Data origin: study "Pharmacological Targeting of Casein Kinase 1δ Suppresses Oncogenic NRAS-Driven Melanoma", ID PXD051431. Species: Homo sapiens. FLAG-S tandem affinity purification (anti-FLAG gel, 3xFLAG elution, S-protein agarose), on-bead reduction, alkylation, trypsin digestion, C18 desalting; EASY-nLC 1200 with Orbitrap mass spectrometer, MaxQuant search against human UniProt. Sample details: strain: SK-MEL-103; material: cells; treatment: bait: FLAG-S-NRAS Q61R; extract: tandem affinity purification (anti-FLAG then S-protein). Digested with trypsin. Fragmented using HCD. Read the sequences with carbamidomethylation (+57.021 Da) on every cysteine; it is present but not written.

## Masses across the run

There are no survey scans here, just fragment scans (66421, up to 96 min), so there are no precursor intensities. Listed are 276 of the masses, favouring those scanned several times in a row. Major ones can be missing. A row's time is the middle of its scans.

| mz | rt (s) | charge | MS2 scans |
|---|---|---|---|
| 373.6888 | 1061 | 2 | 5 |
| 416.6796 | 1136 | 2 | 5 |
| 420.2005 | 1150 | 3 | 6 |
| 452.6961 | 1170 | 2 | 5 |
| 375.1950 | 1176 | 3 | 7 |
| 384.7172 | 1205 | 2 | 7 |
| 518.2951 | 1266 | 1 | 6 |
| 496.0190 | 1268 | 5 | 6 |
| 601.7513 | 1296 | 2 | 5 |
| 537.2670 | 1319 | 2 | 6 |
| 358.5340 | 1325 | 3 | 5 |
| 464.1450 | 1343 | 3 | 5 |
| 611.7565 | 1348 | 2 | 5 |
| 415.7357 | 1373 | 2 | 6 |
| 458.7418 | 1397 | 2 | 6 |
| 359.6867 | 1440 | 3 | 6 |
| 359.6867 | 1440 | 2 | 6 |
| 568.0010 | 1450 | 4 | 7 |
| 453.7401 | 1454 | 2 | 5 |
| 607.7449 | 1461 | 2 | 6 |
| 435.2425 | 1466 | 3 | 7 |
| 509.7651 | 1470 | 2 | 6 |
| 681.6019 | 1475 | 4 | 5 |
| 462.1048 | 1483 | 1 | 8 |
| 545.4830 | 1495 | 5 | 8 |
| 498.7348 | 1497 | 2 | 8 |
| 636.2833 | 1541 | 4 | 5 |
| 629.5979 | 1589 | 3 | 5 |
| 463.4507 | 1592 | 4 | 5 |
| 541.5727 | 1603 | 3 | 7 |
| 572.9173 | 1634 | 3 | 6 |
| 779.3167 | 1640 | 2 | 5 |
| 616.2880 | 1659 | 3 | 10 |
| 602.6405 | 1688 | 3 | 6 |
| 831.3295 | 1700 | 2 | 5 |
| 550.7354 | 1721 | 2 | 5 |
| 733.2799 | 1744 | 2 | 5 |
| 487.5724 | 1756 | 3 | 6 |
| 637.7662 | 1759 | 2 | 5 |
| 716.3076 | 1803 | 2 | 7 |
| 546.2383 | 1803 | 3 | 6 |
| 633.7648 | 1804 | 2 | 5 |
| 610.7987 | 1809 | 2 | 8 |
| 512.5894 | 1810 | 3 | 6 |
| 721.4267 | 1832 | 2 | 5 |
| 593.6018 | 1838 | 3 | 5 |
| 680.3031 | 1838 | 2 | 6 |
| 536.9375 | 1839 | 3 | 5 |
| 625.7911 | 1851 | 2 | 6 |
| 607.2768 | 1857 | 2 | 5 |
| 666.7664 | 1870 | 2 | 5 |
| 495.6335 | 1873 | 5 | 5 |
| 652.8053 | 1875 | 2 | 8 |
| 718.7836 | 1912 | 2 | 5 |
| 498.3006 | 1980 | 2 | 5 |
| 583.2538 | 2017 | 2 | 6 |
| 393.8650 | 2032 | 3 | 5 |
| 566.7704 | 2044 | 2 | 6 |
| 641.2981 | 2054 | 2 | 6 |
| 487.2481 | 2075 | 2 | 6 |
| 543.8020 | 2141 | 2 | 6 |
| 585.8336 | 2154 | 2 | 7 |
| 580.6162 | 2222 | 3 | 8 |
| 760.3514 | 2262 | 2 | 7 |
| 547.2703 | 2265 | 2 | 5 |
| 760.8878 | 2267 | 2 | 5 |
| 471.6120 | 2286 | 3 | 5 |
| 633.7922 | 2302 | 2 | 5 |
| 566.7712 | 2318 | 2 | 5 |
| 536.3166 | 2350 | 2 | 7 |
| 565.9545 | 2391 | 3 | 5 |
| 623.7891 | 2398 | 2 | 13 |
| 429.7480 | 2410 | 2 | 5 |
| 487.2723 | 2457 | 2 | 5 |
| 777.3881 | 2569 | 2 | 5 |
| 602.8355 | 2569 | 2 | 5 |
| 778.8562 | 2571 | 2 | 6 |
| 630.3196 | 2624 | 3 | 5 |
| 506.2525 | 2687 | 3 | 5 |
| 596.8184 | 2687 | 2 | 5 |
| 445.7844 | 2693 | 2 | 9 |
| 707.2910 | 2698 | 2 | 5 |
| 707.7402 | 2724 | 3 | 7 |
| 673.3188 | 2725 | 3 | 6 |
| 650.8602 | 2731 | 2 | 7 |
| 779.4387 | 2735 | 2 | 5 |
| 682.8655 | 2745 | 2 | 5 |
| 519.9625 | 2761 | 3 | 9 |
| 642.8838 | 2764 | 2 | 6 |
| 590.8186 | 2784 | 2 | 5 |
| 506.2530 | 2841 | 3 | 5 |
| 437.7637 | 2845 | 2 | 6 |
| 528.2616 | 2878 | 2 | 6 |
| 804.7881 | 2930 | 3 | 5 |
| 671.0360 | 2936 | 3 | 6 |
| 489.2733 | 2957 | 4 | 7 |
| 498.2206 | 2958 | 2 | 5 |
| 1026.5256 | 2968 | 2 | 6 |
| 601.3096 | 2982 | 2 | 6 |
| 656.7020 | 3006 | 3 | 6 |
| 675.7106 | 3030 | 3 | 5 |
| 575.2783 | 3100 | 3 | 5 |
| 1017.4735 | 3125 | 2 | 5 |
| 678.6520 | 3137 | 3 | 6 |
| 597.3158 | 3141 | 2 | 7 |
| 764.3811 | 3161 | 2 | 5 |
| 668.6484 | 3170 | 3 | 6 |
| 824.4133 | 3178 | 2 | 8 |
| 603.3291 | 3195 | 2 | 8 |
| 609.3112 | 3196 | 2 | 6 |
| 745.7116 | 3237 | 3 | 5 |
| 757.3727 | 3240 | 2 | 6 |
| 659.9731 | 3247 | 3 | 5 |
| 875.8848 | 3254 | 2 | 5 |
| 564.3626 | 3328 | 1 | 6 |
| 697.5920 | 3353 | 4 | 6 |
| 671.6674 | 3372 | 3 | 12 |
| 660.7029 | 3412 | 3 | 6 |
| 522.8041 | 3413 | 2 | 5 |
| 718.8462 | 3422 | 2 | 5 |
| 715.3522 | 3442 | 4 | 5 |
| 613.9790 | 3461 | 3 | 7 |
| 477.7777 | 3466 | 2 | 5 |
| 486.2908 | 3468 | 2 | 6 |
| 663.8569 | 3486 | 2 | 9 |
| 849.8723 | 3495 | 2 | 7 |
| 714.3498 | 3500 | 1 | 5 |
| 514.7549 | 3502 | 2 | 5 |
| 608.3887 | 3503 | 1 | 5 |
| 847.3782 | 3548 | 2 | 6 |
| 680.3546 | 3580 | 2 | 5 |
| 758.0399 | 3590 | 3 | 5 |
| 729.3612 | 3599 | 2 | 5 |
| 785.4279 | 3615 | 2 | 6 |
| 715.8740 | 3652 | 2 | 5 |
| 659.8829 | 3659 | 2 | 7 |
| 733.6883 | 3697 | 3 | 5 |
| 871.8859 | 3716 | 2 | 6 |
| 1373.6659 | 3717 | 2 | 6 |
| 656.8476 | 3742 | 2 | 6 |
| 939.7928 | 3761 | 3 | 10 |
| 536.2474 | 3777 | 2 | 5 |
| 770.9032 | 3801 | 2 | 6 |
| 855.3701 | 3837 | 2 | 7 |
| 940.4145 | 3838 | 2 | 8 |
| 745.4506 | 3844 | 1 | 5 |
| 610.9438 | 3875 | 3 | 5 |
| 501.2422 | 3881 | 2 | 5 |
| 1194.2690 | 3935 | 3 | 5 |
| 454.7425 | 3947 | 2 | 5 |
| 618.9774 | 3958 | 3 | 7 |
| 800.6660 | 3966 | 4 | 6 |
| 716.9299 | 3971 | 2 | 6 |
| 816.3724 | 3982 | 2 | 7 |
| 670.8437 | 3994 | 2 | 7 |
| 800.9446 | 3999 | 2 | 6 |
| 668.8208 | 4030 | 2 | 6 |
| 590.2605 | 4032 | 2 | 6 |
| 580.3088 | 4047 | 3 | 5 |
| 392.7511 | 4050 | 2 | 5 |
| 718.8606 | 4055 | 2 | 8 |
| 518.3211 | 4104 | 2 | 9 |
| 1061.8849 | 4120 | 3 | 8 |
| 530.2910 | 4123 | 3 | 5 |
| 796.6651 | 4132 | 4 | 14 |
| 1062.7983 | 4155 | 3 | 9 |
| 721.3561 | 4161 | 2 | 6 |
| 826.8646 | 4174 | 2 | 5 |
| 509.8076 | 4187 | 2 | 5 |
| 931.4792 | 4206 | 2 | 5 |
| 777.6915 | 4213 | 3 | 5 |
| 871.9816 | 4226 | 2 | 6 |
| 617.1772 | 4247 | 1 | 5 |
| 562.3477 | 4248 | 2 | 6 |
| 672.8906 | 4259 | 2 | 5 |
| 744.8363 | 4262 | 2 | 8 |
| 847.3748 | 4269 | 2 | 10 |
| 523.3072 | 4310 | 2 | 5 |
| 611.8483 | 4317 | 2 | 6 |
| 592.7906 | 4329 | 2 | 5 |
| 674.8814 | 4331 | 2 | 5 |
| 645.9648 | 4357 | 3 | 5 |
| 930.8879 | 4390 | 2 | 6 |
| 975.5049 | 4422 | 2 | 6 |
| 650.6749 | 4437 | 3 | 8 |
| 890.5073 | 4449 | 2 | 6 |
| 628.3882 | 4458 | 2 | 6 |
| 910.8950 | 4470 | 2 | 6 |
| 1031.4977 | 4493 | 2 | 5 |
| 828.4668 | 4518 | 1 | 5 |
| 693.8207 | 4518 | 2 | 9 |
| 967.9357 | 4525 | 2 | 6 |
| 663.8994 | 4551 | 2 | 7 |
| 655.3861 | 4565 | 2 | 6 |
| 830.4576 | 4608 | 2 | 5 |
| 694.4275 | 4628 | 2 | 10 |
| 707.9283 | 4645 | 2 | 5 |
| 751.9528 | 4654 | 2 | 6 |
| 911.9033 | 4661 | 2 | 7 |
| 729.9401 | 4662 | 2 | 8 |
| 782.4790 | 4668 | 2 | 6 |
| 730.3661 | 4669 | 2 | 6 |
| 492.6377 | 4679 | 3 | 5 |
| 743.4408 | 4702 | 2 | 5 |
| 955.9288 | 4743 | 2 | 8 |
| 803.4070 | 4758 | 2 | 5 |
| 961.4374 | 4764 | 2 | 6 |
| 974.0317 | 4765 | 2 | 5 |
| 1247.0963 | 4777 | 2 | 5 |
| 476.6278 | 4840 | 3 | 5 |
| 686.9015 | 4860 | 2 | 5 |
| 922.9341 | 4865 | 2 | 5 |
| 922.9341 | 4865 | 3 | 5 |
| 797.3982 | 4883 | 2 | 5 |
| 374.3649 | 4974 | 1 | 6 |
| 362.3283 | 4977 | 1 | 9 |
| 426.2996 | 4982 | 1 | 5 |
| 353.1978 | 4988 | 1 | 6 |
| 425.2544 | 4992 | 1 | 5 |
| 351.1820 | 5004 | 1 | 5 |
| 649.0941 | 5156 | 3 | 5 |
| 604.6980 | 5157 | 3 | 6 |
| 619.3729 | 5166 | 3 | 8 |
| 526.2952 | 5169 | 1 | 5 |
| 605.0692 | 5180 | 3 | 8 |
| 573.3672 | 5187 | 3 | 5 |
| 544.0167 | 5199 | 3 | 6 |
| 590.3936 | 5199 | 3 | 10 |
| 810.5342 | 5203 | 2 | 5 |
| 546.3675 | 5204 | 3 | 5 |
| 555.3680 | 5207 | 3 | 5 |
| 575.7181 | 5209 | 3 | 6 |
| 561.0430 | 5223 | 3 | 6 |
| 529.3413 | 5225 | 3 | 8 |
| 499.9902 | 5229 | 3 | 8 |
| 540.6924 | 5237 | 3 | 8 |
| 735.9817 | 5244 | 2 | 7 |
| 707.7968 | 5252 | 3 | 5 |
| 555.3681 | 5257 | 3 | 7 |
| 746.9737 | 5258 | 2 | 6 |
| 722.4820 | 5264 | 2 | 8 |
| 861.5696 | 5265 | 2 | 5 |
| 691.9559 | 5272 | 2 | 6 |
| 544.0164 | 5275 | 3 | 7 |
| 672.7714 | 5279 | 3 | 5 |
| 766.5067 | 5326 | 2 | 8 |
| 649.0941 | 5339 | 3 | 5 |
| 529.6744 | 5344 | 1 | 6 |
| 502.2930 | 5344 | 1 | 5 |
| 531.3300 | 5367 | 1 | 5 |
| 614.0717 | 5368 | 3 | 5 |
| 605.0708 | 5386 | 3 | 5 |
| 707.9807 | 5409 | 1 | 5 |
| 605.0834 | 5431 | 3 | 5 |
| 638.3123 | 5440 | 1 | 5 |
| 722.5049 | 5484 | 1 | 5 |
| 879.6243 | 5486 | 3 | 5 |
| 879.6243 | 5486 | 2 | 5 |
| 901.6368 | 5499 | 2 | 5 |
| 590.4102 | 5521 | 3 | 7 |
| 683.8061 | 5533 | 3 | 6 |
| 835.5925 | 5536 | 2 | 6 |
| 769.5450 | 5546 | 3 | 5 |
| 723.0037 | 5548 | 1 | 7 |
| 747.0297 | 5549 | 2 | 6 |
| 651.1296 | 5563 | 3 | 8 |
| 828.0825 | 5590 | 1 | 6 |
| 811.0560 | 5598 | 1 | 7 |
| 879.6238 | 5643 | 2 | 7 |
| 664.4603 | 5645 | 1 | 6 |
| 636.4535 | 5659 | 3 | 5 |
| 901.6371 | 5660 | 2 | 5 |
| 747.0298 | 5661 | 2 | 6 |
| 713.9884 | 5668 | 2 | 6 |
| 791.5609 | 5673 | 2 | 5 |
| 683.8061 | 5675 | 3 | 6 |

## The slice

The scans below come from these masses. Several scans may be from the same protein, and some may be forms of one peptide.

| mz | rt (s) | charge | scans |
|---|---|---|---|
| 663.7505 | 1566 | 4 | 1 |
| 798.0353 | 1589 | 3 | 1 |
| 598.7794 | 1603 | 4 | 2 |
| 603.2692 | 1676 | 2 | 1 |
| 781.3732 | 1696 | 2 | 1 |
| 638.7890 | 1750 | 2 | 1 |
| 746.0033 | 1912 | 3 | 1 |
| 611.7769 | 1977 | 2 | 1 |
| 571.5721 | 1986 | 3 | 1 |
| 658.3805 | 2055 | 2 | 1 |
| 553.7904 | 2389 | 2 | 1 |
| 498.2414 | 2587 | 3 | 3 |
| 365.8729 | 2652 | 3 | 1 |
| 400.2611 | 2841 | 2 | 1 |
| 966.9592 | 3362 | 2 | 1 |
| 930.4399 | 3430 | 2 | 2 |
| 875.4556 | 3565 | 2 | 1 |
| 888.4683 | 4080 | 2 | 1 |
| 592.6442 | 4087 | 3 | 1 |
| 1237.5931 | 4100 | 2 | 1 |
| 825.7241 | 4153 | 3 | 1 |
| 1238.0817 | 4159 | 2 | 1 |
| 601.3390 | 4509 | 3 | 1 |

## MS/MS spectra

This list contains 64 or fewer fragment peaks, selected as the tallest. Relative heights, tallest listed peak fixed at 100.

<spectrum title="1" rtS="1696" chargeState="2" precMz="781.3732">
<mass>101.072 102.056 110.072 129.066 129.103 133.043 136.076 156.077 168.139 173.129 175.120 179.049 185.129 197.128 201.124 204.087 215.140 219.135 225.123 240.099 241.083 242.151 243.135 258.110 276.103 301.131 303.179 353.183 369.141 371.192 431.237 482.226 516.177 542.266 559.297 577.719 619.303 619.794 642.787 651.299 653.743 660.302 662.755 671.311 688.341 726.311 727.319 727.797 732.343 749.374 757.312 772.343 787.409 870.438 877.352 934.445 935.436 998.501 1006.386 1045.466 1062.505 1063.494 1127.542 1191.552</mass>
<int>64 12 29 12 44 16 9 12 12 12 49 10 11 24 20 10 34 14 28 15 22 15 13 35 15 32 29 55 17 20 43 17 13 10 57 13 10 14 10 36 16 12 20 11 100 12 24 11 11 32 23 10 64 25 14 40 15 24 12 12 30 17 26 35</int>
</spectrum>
Top hit: ELQEQM[Oxidation]VEQQQR (prob. 99%)
Labelled peaks:
175.120,y_1
303.179,y_2
431.237,y_3
559.297,y_4
688.341,y_5
787.409,y_6
934.445,y_7
1062.505,y_8
1191.552,y_9
660.302,y_10²⁺
243.135,b_2
371.192,b_3
542.266,y_4-NH3
671.311,y_5-NH3
998.501,y_8-CH4SO
1127.542,y_9-CH4SO
651.299,y_10-H2O²⁺
225.123,b_2-H2O
353.183,b_3-H2O
482.226,b_4-H2O
102.056,a_1
215.140,a_2
749.374,precursor-CH4SO²⁺
240.099,int QE-H2O
242.151,int LQ
258.110,int QE
276.103,int QM[Oxidation]
101.072,immonium Q

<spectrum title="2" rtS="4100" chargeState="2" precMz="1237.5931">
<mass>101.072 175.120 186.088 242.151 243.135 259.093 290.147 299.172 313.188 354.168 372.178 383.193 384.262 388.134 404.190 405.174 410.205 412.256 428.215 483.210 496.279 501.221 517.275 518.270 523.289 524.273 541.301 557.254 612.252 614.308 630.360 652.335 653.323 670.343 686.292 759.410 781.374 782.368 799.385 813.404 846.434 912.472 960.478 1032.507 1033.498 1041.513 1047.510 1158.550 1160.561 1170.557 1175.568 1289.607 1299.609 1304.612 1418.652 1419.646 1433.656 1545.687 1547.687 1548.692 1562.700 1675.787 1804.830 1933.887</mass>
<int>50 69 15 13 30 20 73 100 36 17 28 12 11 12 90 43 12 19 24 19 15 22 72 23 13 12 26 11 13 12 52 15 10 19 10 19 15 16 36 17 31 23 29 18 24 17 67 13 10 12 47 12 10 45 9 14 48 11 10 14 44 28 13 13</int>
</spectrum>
Top hit: LGQLEEELEEEQSNSELLNDR (prob. 99%)
Labelled peaks:
175.120,y_1
290.147,y_2
404.190,y_3
517.275,y_4
630.360,y_5
759.410,y_6
846.434,y_7
960.478,y_8
1047.510,y_9
1175.568,y_10
1304.612,y_11
1433.656,y_12
1562.700,y_13
1675.787,y_14
1804.830,y_15
299.172,b_3
412.256,b_4
541.301,b_5
670.343,b_6
799.385,b_7
912.472,b_8
1041.513,b_9
1170.557,b_10
1299.609,b_11
1158.550,y_10-NH3
523.289,b_5-H2O
524.273,b_5-NH3
652.335,b_6-H2O
653.323,b_6-NH3
781.374,b_7-H2O
384.262,a_4
186.088,int GQ
242.151,int QL
243.135,int LE
259.093,int EE
354.168,int LEE-H2O
372.178,int LEE
388.134,int EEE
428.215,int GQLE
501.221,int LEEE
101.072,immonium Q

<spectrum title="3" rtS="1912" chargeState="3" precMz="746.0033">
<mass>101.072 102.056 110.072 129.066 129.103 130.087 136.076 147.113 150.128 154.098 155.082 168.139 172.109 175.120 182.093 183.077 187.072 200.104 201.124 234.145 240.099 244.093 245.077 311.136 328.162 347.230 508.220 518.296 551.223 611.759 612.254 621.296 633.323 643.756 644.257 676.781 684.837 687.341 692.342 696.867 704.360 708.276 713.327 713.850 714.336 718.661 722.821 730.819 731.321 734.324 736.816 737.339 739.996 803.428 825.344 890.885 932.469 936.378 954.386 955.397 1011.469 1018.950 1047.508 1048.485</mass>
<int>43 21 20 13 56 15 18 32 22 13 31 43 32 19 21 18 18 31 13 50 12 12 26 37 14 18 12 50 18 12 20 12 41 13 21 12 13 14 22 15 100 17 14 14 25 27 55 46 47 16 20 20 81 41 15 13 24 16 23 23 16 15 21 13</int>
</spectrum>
Top hit: QAQQDRDEM[Oxidation]ADEVAN[Deamidated]GNLSK (prob. 98%)
Labelled peaks:
147.113,y_1
234.145,y_2
347.230,y_3
518.296,y_5
633.323,y_6
704.360,y_7
803.428,y_8
932.469,y_9
1047.508,y_10
890.885,y_16²⁺
1018.950,y_18²⁺
200.104,b_2
328.162,b_3
129.103,y_1-H2O
130.087,y_1-NH3
182.093,b_2-H2O
183.077,b_2-NH3
311.136,b_3-NH3
825.344,b_7-NH3
954.386,b_8-NH3
551.223,b_9-NH3²⁺
643.756,b_11-H2O²⁺
644.257,b_11-NH3²⁺
708.276,b_12-H2O²⁺
936.378,b_17-H2O²⁺
101.072,a_1
172.109,a_2
739.996,precursor-H2O³⁺
187.072,int AD
201.124,int LS
244.093,int QD
245.077,int DE
102.056,immonium E
955.397,b_8-NH3 iso1

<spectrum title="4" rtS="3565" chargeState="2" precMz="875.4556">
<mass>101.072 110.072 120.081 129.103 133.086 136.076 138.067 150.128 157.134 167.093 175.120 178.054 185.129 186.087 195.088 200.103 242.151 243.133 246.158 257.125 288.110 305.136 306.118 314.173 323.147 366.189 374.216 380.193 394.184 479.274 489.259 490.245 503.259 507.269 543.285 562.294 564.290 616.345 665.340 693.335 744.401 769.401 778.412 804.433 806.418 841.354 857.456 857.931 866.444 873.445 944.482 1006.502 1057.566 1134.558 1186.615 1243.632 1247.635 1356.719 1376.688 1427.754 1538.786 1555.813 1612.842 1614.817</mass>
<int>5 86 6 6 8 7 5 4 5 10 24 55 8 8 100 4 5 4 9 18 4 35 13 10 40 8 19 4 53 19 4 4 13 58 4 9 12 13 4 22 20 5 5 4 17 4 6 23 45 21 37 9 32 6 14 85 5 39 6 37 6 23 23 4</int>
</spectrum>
Top hit: HGQALGELAEQLEQAR (prob. 99%)
Labelled peaks:
175.120,y_1
246.158,y_2
374.216,y_3
503.259,y_4
616.345,y_5
744.401,y_6
873.445,y_7
944.482,y_8
1057.566,y_9
1186.615,y_10
1243.632,y_11
1356.719,y_12
1427.754,y_13
1555.813,y_14
778.412,y_14²⁺
1612.842,y_15
195.088,b_2
323.147,b_3
394.184,b_4
507.269,b_5
564.290,b_6
693.335,b_7
806.418,b_8
1006.502,b_10
1134.558,b_11
1247.635,b_12
1376.688,b_13
1538.786,y_14-NH3
769.401,y_14-H2O²⁺
305.136,b_3-H2O
306.118,b_3-NH3
489.259,b_5-H2O
490.245,b_5-NH3
167.093,a_2
366.189,a_4
479.274,a_5
665.340,a_7
866.444,precursor-H2O²⁺
157.134,int AL-CO
185.129,int AL
186.087,int GQ
200.103,int QA
242.151,int QL
243.133,int EL
257.125,int GQA
314.173,int ELA
101.072,immonium Q
110.072,immonium H

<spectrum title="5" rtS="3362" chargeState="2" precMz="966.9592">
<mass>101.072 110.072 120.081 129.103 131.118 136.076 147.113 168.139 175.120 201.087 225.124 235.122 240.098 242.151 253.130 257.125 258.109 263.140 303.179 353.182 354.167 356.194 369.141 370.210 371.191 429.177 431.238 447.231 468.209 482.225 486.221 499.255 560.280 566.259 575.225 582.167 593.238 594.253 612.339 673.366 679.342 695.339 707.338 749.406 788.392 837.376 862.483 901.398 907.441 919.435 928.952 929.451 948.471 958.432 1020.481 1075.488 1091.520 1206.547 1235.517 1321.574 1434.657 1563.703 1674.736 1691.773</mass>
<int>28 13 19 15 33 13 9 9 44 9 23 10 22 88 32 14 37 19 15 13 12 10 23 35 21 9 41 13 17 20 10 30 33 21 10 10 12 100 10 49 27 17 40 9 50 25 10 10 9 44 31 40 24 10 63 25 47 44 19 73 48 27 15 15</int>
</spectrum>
Top hit: LQQELDDATMDLEQQR (prob. 99%)
Labelled peaks:
175.120,y_1
303.179,y_2
431.238,y_3
560.280,y_4
673.366,y_5
788.392,y_6
919.435,y_7
1020.481,y_8
1091.520,y_9
1206.547,y_10
1321.574,y_11
1434.657,y_12
1563.703,y_13
1691.773,y_14
242.151,b_2
370.210,b_3
499.255,b_4
612.339,b_5
1674.736,y_14-NH3
837.376,y_14-H2O²⁺
225.124,b_2-NH3
353.182,b_3-NH3
482.225,b_4-NH3
240.098,int QE-H2O
257.125,int QQ
258.109,int QE
371.191,int QEL
486.221,int QELD
101.072,immonium Q

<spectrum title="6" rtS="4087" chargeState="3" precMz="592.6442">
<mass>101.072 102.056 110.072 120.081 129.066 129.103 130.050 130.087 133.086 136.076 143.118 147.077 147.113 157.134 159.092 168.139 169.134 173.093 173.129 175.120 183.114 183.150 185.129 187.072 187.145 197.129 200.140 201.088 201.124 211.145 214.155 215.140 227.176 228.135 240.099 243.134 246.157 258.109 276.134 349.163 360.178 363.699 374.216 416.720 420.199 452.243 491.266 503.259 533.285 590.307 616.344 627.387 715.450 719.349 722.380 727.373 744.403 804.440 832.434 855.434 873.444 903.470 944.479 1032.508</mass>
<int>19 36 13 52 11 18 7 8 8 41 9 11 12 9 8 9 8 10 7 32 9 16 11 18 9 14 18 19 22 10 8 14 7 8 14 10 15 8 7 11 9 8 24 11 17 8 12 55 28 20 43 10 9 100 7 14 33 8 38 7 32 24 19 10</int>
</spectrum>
Relative to scan 4, the neutral mass is about 26.01 Da heavier. The peaks in common include scan 4's y_1, y_2, y_3, y_4, y_5, y_6, y_7 and y_8. Shifted by that mass: scan 4's b_3 to 349.163, b_4 to 420.199, b_5 to 533.285, b_6 to 590.307, b_7 to 719.349.
Top hit: [Delta:H(2)C(2)]-HGQALGELAEQLEQAR (prob. 65%)
Labelled peaks:
175.120,y_1
246.157,y_2
374.216,y_3
503.259,y_4
616.344,y_5
744.403,y_6
873.444,y_7
944.479,y_8
349.163,b_3
420.199,b_4
533.285,b_5
590.307,b_6
719.349,b_7
360.178,b_7²⁺
832.434,b_8
416.720,b_8²⁺
903.470,b_9
452.243,b_9²⁺
1032.508,b_10
727.373,y_6-NH3
363.699,y_6-H2O²⁺
855.434,y_7-H2O
804.440,a_8
157.134,int AL-CO
173.093,int AE-CO
185.129,int AL
187.072,int GE
201.088,int AE
215.140,int EL-CO
240.099,int EQ-H2O
243.134,int EL
258.109,int EQ
101.072,immonium Q
102.056,immonium E
110.072,immonium H

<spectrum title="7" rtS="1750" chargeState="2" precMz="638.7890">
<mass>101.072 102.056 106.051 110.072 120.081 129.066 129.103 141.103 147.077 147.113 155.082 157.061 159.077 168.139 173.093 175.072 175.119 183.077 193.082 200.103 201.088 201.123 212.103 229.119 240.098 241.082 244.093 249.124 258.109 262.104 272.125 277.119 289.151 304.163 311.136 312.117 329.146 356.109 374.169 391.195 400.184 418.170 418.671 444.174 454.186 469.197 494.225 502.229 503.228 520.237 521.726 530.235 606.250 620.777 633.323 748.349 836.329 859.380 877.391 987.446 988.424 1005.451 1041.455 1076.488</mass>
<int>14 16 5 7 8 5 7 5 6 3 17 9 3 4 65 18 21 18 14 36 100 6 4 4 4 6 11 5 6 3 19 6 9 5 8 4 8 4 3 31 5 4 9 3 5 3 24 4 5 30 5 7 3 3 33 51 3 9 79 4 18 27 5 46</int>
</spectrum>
Top hit: AEAQEDLESER (prob. 99%)
Labelled peaks:
175.119,y_1
304.163,y_2
391.195,y_3
520.237,y_4
633.323,y_5
748.349,y_6
877.391,y_7
1005.451,y_8
503.228,y_8²⁺
1076.488,y_9
201.088,b_2
272.125,b_3
400.184,b_4
374.169,y_3-NH3
502.229,y_4-H2O
859.380,y_7-H2O
987.446,y_8-H2O
988.424,y_8-NH3
494.225,y_8-H2O²⁺
530.235,y_9-NH3²⁺
183.077,b_2-H2O
173.093,a_2
200.103,int AQ
201.123,int DL-CO
229.119,int DL
240.098,int QE-H2O
258.109,int QE
311.136,int EAQ-H2O
329.146,int EAQ
444.174,int AQED
101.072,immonium Q
102.056,immonium E

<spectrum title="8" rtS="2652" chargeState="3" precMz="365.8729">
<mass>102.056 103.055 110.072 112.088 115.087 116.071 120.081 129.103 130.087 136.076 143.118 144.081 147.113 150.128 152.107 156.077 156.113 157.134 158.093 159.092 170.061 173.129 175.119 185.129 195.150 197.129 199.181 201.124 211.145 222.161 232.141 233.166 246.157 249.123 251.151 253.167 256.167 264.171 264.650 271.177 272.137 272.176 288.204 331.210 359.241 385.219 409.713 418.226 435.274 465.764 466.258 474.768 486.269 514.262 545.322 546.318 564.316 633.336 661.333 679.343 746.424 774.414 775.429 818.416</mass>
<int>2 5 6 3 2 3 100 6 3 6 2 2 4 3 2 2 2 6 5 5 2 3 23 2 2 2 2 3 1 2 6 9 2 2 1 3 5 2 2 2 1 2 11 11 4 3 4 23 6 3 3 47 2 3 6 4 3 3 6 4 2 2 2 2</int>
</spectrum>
Top hit: FLYSAPRNK (prob. 65%)
Labelled peaks:
147.113,y_1
474.768,y_8²⁺
679.343,b_6
418.226,b_7²⁺
129.103,y_1-H2O
130.087,y_1-NH3
465.764,y_8-H2O²⁺
466.258,y_8-NH3²⁺
661.333,b_6-H2O
818.416,b_7-NH3
409.713,b_7-NH3²⁺
233.166,a_2
112.088,immonium R-NH3
120.081,immonium F
136.076,immonium Y

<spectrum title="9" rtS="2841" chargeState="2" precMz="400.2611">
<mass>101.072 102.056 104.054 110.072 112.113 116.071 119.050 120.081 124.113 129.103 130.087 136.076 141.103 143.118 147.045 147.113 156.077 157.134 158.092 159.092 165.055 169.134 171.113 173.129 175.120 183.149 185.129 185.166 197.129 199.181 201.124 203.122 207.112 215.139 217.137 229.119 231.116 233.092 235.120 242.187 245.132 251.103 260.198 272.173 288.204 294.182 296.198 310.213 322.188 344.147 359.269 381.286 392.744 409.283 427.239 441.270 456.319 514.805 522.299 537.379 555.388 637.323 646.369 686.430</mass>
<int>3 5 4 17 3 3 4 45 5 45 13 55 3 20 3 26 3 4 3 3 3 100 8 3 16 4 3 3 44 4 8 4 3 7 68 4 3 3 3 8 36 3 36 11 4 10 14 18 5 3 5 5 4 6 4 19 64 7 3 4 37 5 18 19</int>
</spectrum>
Top hit: FPVPVLK (prob. 98%)
Labelled peaks:
147.113,y_1
260.198,y_2
359.269,y_3
456.319,y_4
555.388,y_5
245.132,b_2
129.103,y_1-H2O
130.087,y_1-NH3
242.187,y_2-H2O
217.137,a_2
294.182,int PVP
296.198,int VPV
310.213,int PVL
409.283,int VPVL
120.081,immonium F

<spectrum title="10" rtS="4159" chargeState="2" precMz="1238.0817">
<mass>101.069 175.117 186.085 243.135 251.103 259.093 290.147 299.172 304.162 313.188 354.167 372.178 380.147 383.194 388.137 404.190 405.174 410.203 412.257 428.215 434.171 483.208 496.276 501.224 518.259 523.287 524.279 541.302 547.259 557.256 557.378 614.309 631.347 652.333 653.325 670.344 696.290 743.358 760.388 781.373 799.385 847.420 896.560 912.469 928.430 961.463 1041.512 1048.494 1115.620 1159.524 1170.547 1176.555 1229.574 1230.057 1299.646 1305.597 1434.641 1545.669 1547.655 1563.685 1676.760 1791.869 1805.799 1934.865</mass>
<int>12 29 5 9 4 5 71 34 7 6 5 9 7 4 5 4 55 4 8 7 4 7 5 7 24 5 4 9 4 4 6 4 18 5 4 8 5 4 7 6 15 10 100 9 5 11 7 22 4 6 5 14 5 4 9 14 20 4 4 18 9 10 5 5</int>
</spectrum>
Relative to scan 2, the neutral mass is about 0.98 Da heavier. The peaks in common include that scan's b_4, b_5, b_6, b_7, b_8, b_9, b_10 and y_2. Moved by the same mass: scan 2's y_3 to 405.174, y_4 to 518.259, y_5 to 631.347, y_6 to 760.388, y_7 to 847.420.
Top hit: LGQLEEELEEEQSNSELLN[Deamidated]DR (prob. 99%)
Labelled peaks:
290.147,y_2
405.174,y_3
518.259,y_4
631.347,y_5
760.388,y_6
847.420,y_7
961.463,y_8
1048.494,y_9
1176.555,y_10
1305.597,y_11
1434.641,y_12
1563.685,y_13
1676.760,y_14
1805.799,y_15
1934.865,y_16
299.172,b_3
412.257,b_4
541.302,b_5
670.344,b_6
799.385,b_7
912.469,b_8
1041.512,b_9
1170.547,b_10
743.358,y_6-NH3
1159.524,y_10-NH3
1545.669,y_13-H2O
523.287,b_5-H2O
524.279,b_5-NH3
652.333,b_6-H2O
781.373,b_7-H2O
1229.574,precursor-NH3²⁺
243.135,int LE
259.093,int EE
354.167,int LEE-H2O
372.178,int LEE
388.137,int EEE
428.215,int GQLE
501.224,int LEEE

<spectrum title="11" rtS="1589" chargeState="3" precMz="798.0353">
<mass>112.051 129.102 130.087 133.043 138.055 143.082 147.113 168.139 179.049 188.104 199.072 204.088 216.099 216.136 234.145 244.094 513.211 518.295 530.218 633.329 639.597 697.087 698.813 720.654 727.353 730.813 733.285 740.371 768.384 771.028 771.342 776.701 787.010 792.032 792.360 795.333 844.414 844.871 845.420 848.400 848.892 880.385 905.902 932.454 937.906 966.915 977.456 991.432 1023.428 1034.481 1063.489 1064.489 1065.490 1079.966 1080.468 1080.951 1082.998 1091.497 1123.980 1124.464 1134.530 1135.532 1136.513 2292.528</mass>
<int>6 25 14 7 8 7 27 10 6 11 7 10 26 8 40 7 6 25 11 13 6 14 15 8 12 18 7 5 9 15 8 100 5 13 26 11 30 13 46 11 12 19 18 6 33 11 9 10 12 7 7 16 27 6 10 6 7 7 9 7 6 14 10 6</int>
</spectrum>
Against scan 3, the neutral mass is about 156.10 Da heavier. The peaks in common include that scan's y_1, y_2, y_5, y_6 and y_9.
Top hit: RQAQQDRDEM[Oxidation]ADEVAN[Deamidated]GNLSK (prob. 90%)
Labelled peaks:
147.113,y_1
234.145,y_2
518.295,y_5
633.329,y_6
932.454,y_9
727.353,b_6
730.813,b_12²⁺
795.333,b_13²⁺
844.871,b_14²⁺
880.385,b_15²⁺
937.906,b_16²⁺
1023.428,b_18²⁺
1079.966,b_19²⁺
129.102,y_1-H2O
130.087,y_1-NH3
216.136,y_2-H2O
776.701,precursor-CH4SO³⁺
792.032,precursor-H2O³⁺
792.360,precursor-NH3³⁺
244.094,int AN[Deamidated]G
1080.468,b_19²⁺ iso1

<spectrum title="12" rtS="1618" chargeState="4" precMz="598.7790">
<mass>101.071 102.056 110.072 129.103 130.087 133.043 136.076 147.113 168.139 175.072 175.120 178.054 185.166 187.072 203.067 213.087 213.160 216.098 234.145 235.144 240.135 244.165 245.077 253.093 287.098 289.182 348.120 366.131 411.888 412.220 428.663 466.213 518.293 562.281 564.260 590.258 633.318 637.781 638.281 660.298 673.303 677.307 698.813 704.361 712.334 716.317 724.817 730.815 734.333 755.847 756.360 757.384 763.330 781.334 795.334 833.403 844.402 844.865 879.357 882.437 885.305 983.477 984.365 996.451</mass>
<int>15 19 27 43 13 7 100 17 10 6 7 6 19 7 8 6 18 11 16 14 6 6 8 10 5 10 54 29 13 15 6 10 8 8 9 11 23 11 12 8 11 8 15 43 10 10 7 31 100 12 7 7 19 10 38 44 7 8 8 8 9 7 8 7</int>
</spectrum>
The same neutral mass as scan 11, at another charge and at about the same time. The peaks in common include that scan's b_12²⁺, b_13²⁺, b_14²⁺, y_1, y_2, y_5 and y_6.
Top hit: RQAQQDRDEM[Oxidation]ADEVAN[Deamidated]GNLSK (prob. 95%)
Labelled peaks:
147.113,y_1
234.145,y_2
518.293,y_5
633.318,y_6
704.361,y_7
564.260,b_9²⁺
637.781,b_10²⁺
673.303,b_11²⁺
730.815,b_12²⁺
795.334,b_13²⁺
844.865,b_14²⁺
129.103,y_1-H2O
130.087,y_1-NH3
287.098,int N[Deamidated]GN
348.120,int EM[Oxidation]A
101.071,immonium Q
102.056,immonium E
638.281,b_10²⁺ iso1

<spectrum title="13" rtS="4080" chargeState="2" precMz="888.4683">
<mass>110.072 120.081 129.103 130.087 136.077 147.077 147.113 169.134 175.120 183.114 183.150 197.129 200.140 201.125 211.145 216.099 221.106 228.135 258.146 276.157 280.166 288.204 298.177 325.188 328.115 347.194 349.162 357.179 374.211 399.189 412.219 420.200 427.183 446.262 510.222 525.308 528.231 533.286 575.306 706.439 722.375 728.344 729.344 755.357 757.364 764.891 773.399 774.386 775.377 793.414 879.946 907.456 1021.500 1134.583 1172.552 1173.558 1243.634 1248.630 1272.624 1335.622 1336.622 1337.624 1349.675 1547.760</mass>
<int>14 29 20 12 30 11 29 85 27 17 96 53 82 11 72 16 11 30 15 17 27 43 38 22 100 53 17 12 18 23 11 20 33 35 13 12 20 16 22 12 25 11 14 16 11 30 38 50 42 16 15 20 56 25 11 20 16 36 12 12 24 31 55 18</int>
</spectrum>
Top hit: not identified

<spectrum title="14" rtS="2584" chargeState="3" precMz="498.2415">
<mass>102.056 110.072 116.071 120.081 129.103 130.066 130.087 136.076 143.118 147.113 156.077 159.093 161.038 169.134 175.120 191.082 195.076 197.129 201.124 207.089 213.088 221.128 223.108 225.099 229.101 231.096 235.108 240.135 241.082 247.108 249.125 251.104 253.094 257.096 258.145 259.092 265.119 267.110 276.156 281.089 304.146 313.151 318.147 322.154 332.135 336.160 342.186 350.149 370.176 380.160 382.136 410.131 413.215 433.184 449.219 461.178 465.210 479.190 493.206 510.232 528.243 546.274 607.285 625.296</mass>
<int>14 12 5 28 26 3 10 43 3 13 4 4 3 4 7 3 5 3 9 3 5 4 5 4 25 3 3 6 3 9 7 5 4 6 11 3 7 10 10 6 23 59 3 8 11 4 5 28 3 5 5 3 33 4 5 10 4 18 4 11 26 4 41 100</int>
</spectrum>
Top hit: no reliable match

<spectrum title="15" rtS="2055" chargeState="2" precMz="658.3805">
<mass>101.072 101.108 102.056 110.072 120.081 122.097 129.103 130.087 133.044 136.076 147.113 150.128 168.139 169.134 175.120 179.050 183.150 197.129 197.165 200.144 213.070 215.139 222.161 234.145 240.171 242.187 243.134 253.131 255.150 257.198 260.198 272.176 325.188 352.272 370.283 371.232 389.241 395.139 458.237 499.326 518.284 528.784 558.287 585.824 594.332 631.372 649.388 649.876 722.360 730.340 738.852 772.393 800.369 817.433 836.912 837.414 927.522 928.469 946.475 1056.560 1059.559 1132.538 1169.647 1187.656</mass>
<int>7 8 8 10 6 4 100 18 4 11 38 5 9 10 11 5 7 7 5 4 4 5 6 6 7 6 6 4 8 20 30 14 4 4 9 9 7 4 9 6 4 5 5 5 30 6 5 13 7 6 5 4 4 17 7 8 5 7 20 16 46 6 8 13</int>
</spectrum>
Top hit: KKLEGELEELK (prob. 99%)
Labelled peaks:
147.113,y_1
260.198,y_2
389.241,y_3
518.284,y_4
631.372,y_5
817.433,y_7
946.475,y_8
1059.559,y_9
1187.656,y_10
594.332,y_10²⁺
257.198,b_2
370.283,b_3
499.326,b_4
927.522,b_8
1056.560,b_9
528.784,b_9²⁺
1169.647,b_10
129.103,y_1-H2O
130.087,y_1-NH3
242.187,y_2-H2O
371.232,y_3-H2O
928.469,y_8-H2O
585.824,y_10-NH3²⁺
240.171,b_2-NH3
352.272,b_3-H2O
101.108,a_1
215.139,int LE-CO
243.134,int LE
102.056,immonium E

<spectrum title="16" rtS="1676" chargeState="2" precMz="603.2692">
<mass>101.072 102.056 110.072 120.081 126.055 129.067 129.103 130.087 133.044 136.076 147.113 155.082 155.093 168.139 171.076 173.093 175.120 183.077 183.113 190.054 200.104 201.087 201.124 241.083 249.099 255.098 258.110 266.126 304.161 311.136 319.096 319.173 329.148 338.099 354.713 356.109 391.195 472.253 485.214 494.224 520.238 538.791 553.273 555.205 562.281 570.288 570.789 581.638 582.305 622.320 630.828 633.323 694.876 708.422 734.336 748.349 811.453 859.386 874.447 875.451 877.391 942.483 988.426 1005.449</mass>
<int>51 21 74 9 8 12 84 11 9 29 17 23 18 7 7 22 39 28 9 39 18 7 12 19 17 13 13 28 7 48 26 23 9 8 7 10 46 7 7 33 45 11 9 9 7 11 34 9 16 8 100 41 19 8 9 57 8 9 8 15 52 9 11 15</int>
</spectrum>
Relative to scan 7, this peptide measures about 71.04 Da lighter. Recurring here: that scan's y_1, y_2, y_3, y_4, y_5, y_6, y_7 and y_8. Moved by the same mass: scan 7's b_3 to 201.087 (b_2 here), b_4 to 329.148 (b_3 here).
Top hit: EAQEDLESER (prob. 99%)
Labelled peaks:
175.120,y_1
304.161,y_2
391.195,y_3
520.238,y_4
633.323,y_5
748.349,y_6
877.391,y_7
1005.449,y_8
201.087,b_2
329.148,b_3
859.386,y_7-H2O
988.426,y_8-NH3
494.224,y_8-H2O²⁺
183.077,b_2-H2O
311.136,b_3-H2O
555.205,b_5-H2O
102.056,a_1
173.093,a_2
101.072,immonium Q

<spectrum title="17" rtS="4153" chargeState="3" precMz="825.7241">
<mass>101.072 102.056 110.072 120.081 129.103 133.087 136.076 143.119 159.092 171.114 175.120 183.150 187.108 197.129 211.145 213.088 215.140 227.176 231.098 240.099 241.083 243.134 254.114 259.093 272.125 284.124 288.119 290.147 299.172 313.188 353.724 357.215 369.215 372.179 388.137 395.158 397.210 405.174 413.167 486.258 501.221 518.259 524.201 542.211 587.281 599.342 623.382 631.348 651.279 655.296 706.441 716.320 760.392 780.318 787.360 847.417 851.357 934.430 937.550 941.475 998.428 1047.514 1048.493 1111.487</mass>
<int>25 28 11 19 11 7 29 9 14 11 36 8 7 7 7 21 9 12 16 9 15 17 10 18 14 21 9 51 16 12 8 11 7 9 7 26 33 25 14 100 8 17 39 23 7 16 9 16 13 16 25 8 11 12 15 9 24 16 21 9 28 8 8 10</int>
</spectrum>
The same neutral mass as scan 10, at another charge and at about the same time. Recurring here: scan 10's b_3, y_2, y_3, y_4, y_5, y_6, y_7 and y_9.
Top hit: LGQLEEELEEEQSNSELLN[Deamidated]DR (prob. 99%)
Labelled peaks:
175.120,y_1
290.147,y_2
405.174,y_3
518.259,y_4
631.348,y_5
760.392,y_6
847.417,y_7
1048.493,y_9
171.114,b_2
299.172,b_3
143.119,a_2
372.179,int LEE
388.137,int EEE
501.221,int LEEE
101.072,immonium Q
102.056,immonium E

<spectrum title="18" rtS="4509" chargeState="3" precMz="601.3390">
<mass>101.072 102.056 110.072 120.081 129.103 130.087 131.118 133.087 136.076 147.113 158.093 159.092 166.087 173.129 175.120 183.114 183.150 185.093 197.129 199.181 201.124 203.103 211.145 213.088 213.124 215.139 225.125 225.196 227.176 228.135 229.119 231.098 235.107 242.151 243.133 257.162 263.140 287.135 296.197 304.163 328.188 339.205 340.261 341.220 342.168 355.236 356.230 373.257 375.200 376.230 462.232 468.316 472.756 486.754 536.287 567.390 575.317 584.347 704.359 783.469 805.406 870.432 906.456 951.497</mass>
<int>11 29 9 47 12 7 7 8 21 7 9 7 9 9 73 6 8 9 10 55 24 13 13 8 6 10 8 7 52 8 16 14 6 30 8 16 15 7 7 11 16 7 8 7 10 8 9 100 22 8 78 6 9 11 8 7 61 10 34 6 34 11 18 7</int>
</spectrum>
Top hit: LLLQVESLTTELSAER (prob. 99%)
Labelled peaks:
175.120,y_1
304.163,y_2
375.200,y_3
462.232,y_4
575.317,y_5
704.359,y_6
805.406,y_7
906.456,y_8
227.176,b_2
340.261,b_3
468.316,b_4
567.390,b_5
783.469,b_7
158.093,y_1-NH3
287.135,y_2-NH3
199.181,a_2
173.129,int SL-CO
183.114,int SL-H2O
185.093,int TT-H2O
197.129,int LT-H2O
201.124,int SL
203.103,int TT
213.088,int TE-H2O
215.139,int LT
225.125,int EL-H2O
228.135,int QV
229.119,int VE
231.098,int TE
242.151,int LQ
243.133,int EL
341.220,int LQV
355.236,int LLQ
101.072,immonium Q
102.056,immonium E

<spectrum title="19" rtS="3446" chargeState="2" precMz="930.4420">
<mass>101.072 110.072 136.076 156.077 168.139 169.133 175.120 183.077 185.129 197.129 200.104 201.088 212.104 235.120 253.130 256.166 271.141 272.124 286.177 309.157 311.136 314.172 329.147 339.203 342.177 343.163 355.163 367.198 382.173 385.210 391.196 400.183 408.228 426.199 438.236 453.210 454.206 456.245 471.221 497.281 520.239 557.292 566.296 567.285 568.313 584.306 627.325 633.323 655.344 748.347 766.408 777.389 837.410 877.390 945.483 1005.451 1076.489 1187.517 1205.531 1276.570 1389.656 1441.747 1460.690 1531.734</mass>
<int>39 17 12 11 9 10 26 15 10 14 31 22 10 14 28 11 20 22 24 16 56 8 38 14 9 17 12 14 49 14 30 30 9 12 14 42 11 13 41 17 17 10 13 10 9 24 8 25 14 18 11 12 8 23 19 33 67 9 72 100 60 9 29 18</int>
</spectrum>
Compared with scan 7, this peptide measures about 583.31 Da heavier. Shared peaks include that scan's y_1, y_3, y_4, y_5, y_6, y_7, y_8 and y_9.
Top hit: EAQAALAEAQEDLESER (prob. 99%)
Labelled peaks:
175.120,y_1
391.196,y_3
520.239,y_4
633.323,y_5
748.347,y_6
877.390,y_7
1005.451,y_8
1076.489,y_9
1205.531,y_10
1276.570,y_11
1389.656,y_12
1460.690,y_13
1531.734,y_14
201.088,b_2
329.147,b_3
400.183,b_4
471.221,b_5
584.306,b_6
655.344,b_7
1187.517,y_10-H2O
183.077,b_2-H2O
311.136,b_3-H2O
382.173,b_4-H2O
453.210,b_5-H2O
566.296,b_6-H2O
567.285,b_6-NH3
837.410,b_9-H2O
185.129,int AL
200.104,int AQ
256.166,int AAL
271.141,int AQA
272.124,int AEA
314.172,int LAE
342.177,int AQAA
385.210,int ALAE
101.072,immonium Q

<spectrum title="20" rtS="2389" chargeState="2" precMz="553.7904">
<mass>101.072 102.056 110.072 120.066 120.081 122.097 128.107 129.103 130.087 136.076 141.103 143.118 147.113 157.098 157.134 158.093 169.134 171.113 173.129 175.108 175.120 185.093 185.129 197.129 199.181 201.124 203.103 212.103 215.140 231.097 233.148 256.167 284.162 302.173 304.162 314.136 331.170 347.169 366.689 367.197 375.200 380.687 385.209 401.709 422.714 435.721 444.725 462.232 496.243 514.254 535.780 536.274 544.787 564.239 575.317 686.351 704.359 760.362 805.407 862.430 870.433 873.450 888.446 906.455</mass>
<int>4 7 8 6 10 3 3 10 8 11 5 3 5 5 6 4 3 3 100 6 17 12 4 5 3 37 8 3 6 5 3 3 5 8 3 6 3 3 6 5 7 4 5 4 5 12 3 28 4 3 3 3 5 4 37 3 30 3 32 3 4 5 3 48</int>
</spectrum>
Compared with scan 18, this peptide measures about 695.43 Da lighter. The peaks in common include scan 18's y_1, y_2, y_3, y_4, y_5, y_6, y_7 and y_8.
Top hit: SLTTELSAER (prob. 99%)
Labelled peaks:
175.120,y_1
304.162,y_2
375.200,y_3
462.232,y_4
575.317,y_5
704.359,y_6
805.407,y_7
906.455,y_8
201.124,b_2
302.173,b_3
158.093,y_1-NH3
686.351,y_6-H2O
888.446,y_8-H2O
444.725,y_8-H2O²⁺
284.162,b_3-H2O
385.209,b_4-H2O
514.254,b_5-H2O
173.129,a_2
544.787,precursor-H2O²⁺
175.108,int TT-CO
185.093,int TT-H2O
197.129,int LT-H2O
203.103,int TT
215.140,int LT
231.097,int TE
102.056,immonium E

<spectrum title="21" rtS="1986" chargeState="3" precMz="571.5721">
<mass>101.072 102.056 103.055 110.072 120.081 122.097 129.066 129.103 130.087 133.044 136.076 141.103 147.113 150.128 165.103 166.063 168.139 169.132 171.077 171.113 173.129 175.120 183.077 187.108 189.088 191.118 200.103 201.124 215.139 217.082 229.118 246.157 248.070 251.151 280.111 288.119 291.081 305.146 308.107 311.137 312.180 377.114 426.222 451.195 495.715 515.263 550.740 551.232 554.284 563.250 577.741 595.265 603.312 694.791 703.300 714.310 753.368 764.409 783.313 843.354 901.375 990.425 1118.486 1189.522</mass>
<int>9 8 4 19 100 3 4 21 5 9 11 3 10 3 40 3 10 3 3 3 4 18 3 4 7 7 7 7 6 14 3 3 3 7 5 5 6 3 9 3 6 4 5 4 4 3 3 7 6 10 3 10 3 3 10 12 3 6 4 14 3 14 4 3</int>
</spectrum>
Top hit: FCSEAQFECQNHR (prob. 99%)
Labelled peaks:
175.120,y_1
312.180,y_2
426.222,y_3
554.284,y_4
714.310,y_5
843.354,y_6
990.425,y_7
495.715,y_7²⁺
1118.486,y_8
1189.522,y_9
595.265,y_9²⁺
703.300,y_11²⁺
783.313,y_12²⁺
308.107,b_2
550.740,y_8-H2O²⁺
551.232,y_8-NH3²⁺
694.791,y_11-NH3²⁺
280.111,a_2
189.088,int SE-CO
200.103,int AQ
217.082,int SE
248.070,int CS
288.119,int SEA
377.114,int CSE
101.072,immonium Q
102.056,immonium E
110.072,immonium H
120.081,immonium F
133.044,immonium C(cam)

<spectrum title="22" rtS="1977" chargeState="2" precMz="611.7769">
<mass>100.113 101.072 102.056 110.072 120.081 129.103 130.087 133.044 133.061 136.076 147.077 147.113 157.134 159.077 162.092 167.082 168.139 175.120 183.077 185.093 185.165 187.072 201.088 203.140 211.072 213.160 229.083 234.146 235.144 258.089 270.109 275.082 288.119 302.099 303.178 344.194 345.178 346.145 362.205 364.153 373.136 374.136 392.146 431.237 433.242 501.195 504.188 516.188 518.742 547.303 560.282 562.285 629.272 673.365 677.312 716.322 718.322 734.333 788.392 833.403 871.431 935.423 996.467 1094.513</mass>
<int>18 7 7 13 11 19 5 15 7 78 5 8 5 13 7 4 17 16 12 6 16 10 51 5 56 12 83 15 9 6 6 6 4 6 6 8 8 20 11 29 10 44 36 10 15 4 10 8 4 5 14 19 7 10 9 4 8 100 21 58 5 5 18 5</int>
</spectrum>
Relative to scan 5, this peptide measures about 710.36 Da lighter. Recurring here: scan 5's y_1, y_2, y_3, y_4, y_5 and y_6.
Top hit: DATM[Oxidation]DLEQQR (prob. 90%)
Labelled peaks:
175.120,y_1
303.178,y_2
431.237,y_3
560.282,y_4
673.365,y_5
788.392,y_6
935.423,y_7
518.742,y_8²⁺
187.072,b_2
288.119,b_3
871.431,y_7-CH4SO
270.109,b_3-H2O
159.077,a_2
101.072,immonium Q
102.056,immonium E

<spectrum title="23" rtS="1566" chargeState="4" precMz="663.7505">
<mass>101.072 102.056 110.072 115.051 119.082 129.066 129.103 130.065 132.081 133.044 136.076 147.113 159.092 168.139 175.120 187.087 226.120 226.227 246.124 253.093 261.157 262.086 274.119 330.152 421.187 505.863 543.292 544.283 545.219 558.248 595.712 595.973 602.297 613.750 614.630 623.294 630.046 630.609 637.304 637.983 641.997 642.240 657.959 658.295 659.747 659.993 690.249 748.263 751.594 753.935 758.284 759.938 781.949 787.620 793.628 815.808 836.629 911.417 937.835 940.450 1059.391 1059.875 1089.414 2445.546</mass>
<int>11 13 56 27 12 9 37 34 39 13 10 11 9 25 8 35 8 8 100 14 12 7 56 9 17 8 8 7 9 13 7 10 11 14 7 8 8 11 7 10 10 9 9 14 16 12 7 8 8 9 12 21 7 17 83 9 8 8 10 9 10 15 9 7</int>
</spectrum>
Top hit: SWTCDKEDDCEHGEDETHCNK (prob. 99%)
Labelled peaks:
147.113,y_1
261.157,y_2
421.187,y_3
558.248,y_4
330.152,y_5²⁺
545.219,y_9²⁺
613.750,y_10²⁺
758.284,y_12²⁺
505.863,y_12³⁺
815.808,y_13²⁺
937.835,y_15²⁺
1059.391,y_17²⁺
759.938,y_18³⁺
793.628,y_19³⁺
274.119,b_2
129.103,y_1-H2O
246.124,a_2
262.086,int TC
102.056,immonium E
110.072,immonium H
133.044,immonium C(cam)
159.092,immonium W

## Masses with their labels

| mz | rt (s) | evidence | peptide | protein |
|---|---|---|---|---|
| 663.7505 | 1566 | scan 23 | SWTCDKEDDCEHGEDETHCNK | LRP1 |
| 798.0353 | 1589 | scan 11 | RQAQQDRDEM[Oxidation]ADEVAN[Deamidated]GNLSK | MYH14 |
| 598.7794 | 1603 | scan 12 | RQAQQDRDEM[Oxidation]ADEVAN[Deamidated]GNLSK | MYH14 |
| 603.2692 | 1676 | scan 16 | EAQEDLESER | MYH14 |
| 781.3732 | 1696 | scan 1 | ELQEQM[Oxidation]VEQQQR | MYH14 |
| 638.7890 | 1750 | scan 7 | AEAQEDLESER | MYH14 |
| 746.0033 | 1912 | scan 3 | QAQQDRDEM[Oxidation]ADEVAN[Deamidated]GNLSK | MYH14 |
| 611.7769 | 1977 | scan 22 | DATM[Oxidation]DLEQQR | MYH14 |
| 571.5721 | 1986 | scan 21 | FCSEAQFECQNHR | LRP1 |
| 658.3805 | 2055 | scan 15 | KKLEGELEELK | MYH14 |
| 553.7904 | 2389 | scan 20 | SLTTELSAER | MYH14 |
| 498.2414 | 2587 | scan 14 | no label | - |
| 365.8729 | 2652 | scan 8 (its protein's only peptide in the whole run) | FLYSAPRNK (uncertain) | TASOR, if the peptide is right (rests on one peptide) |
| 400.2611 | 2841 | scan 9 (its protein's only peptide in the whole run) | FPVPVLK | KLHL13 (rests on one peptide) |
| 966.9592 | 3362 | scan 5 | LQQELDDATMDLEQQR | MYH14 |
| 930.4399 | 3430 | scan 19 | EAQAALAEAQEDLESER | MYH14 |
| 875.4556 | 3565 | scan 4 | HGQALGELAEQLEQAR | MYH14 |
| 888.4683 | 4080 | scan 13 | no label | - |
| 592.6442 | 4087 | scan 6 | [Delta:H(2)C(2)]-HGQALGELAEQLEQAR (uncertain) | MYH14, if the peptide is right |
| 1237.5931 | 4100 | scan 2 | LGQLEEELEEEQSNSELLNDR | MYH14 |
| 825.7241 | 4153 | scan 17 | LGQLEEELEEEQSNSELLN[Deamidated]DR | MYH14 |
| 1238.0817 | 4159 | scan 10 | LGQLEEELEEEQSNSELLN[Deamidated]DR | MYH14 |
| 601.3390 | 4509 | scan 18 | LLLQVESLTTELSAER | MYH14 |

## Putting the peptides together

- Scans 1, 2, 3, 4, 5, 7, 10, 11, 12, 15, 16, 17, 18, 19, 20 and 22: 13 peptides of Myosin-14 (MYH14, Q7Z406). These scans cover residues 1083-1094, 1132-1148, 1218-1233, 1442-1457, 1637-1647, 1721-1741, 1755-1775 and 1779-1794 of its 1995 residues. Scan 6 may belong here too.
- Scans 21 and 23: 2 peptides of Prolow-density lipoprotein receptor-related protein 1 (LRP1, Q07954). These scans cover residues 2712-2745 of its 4544 residues.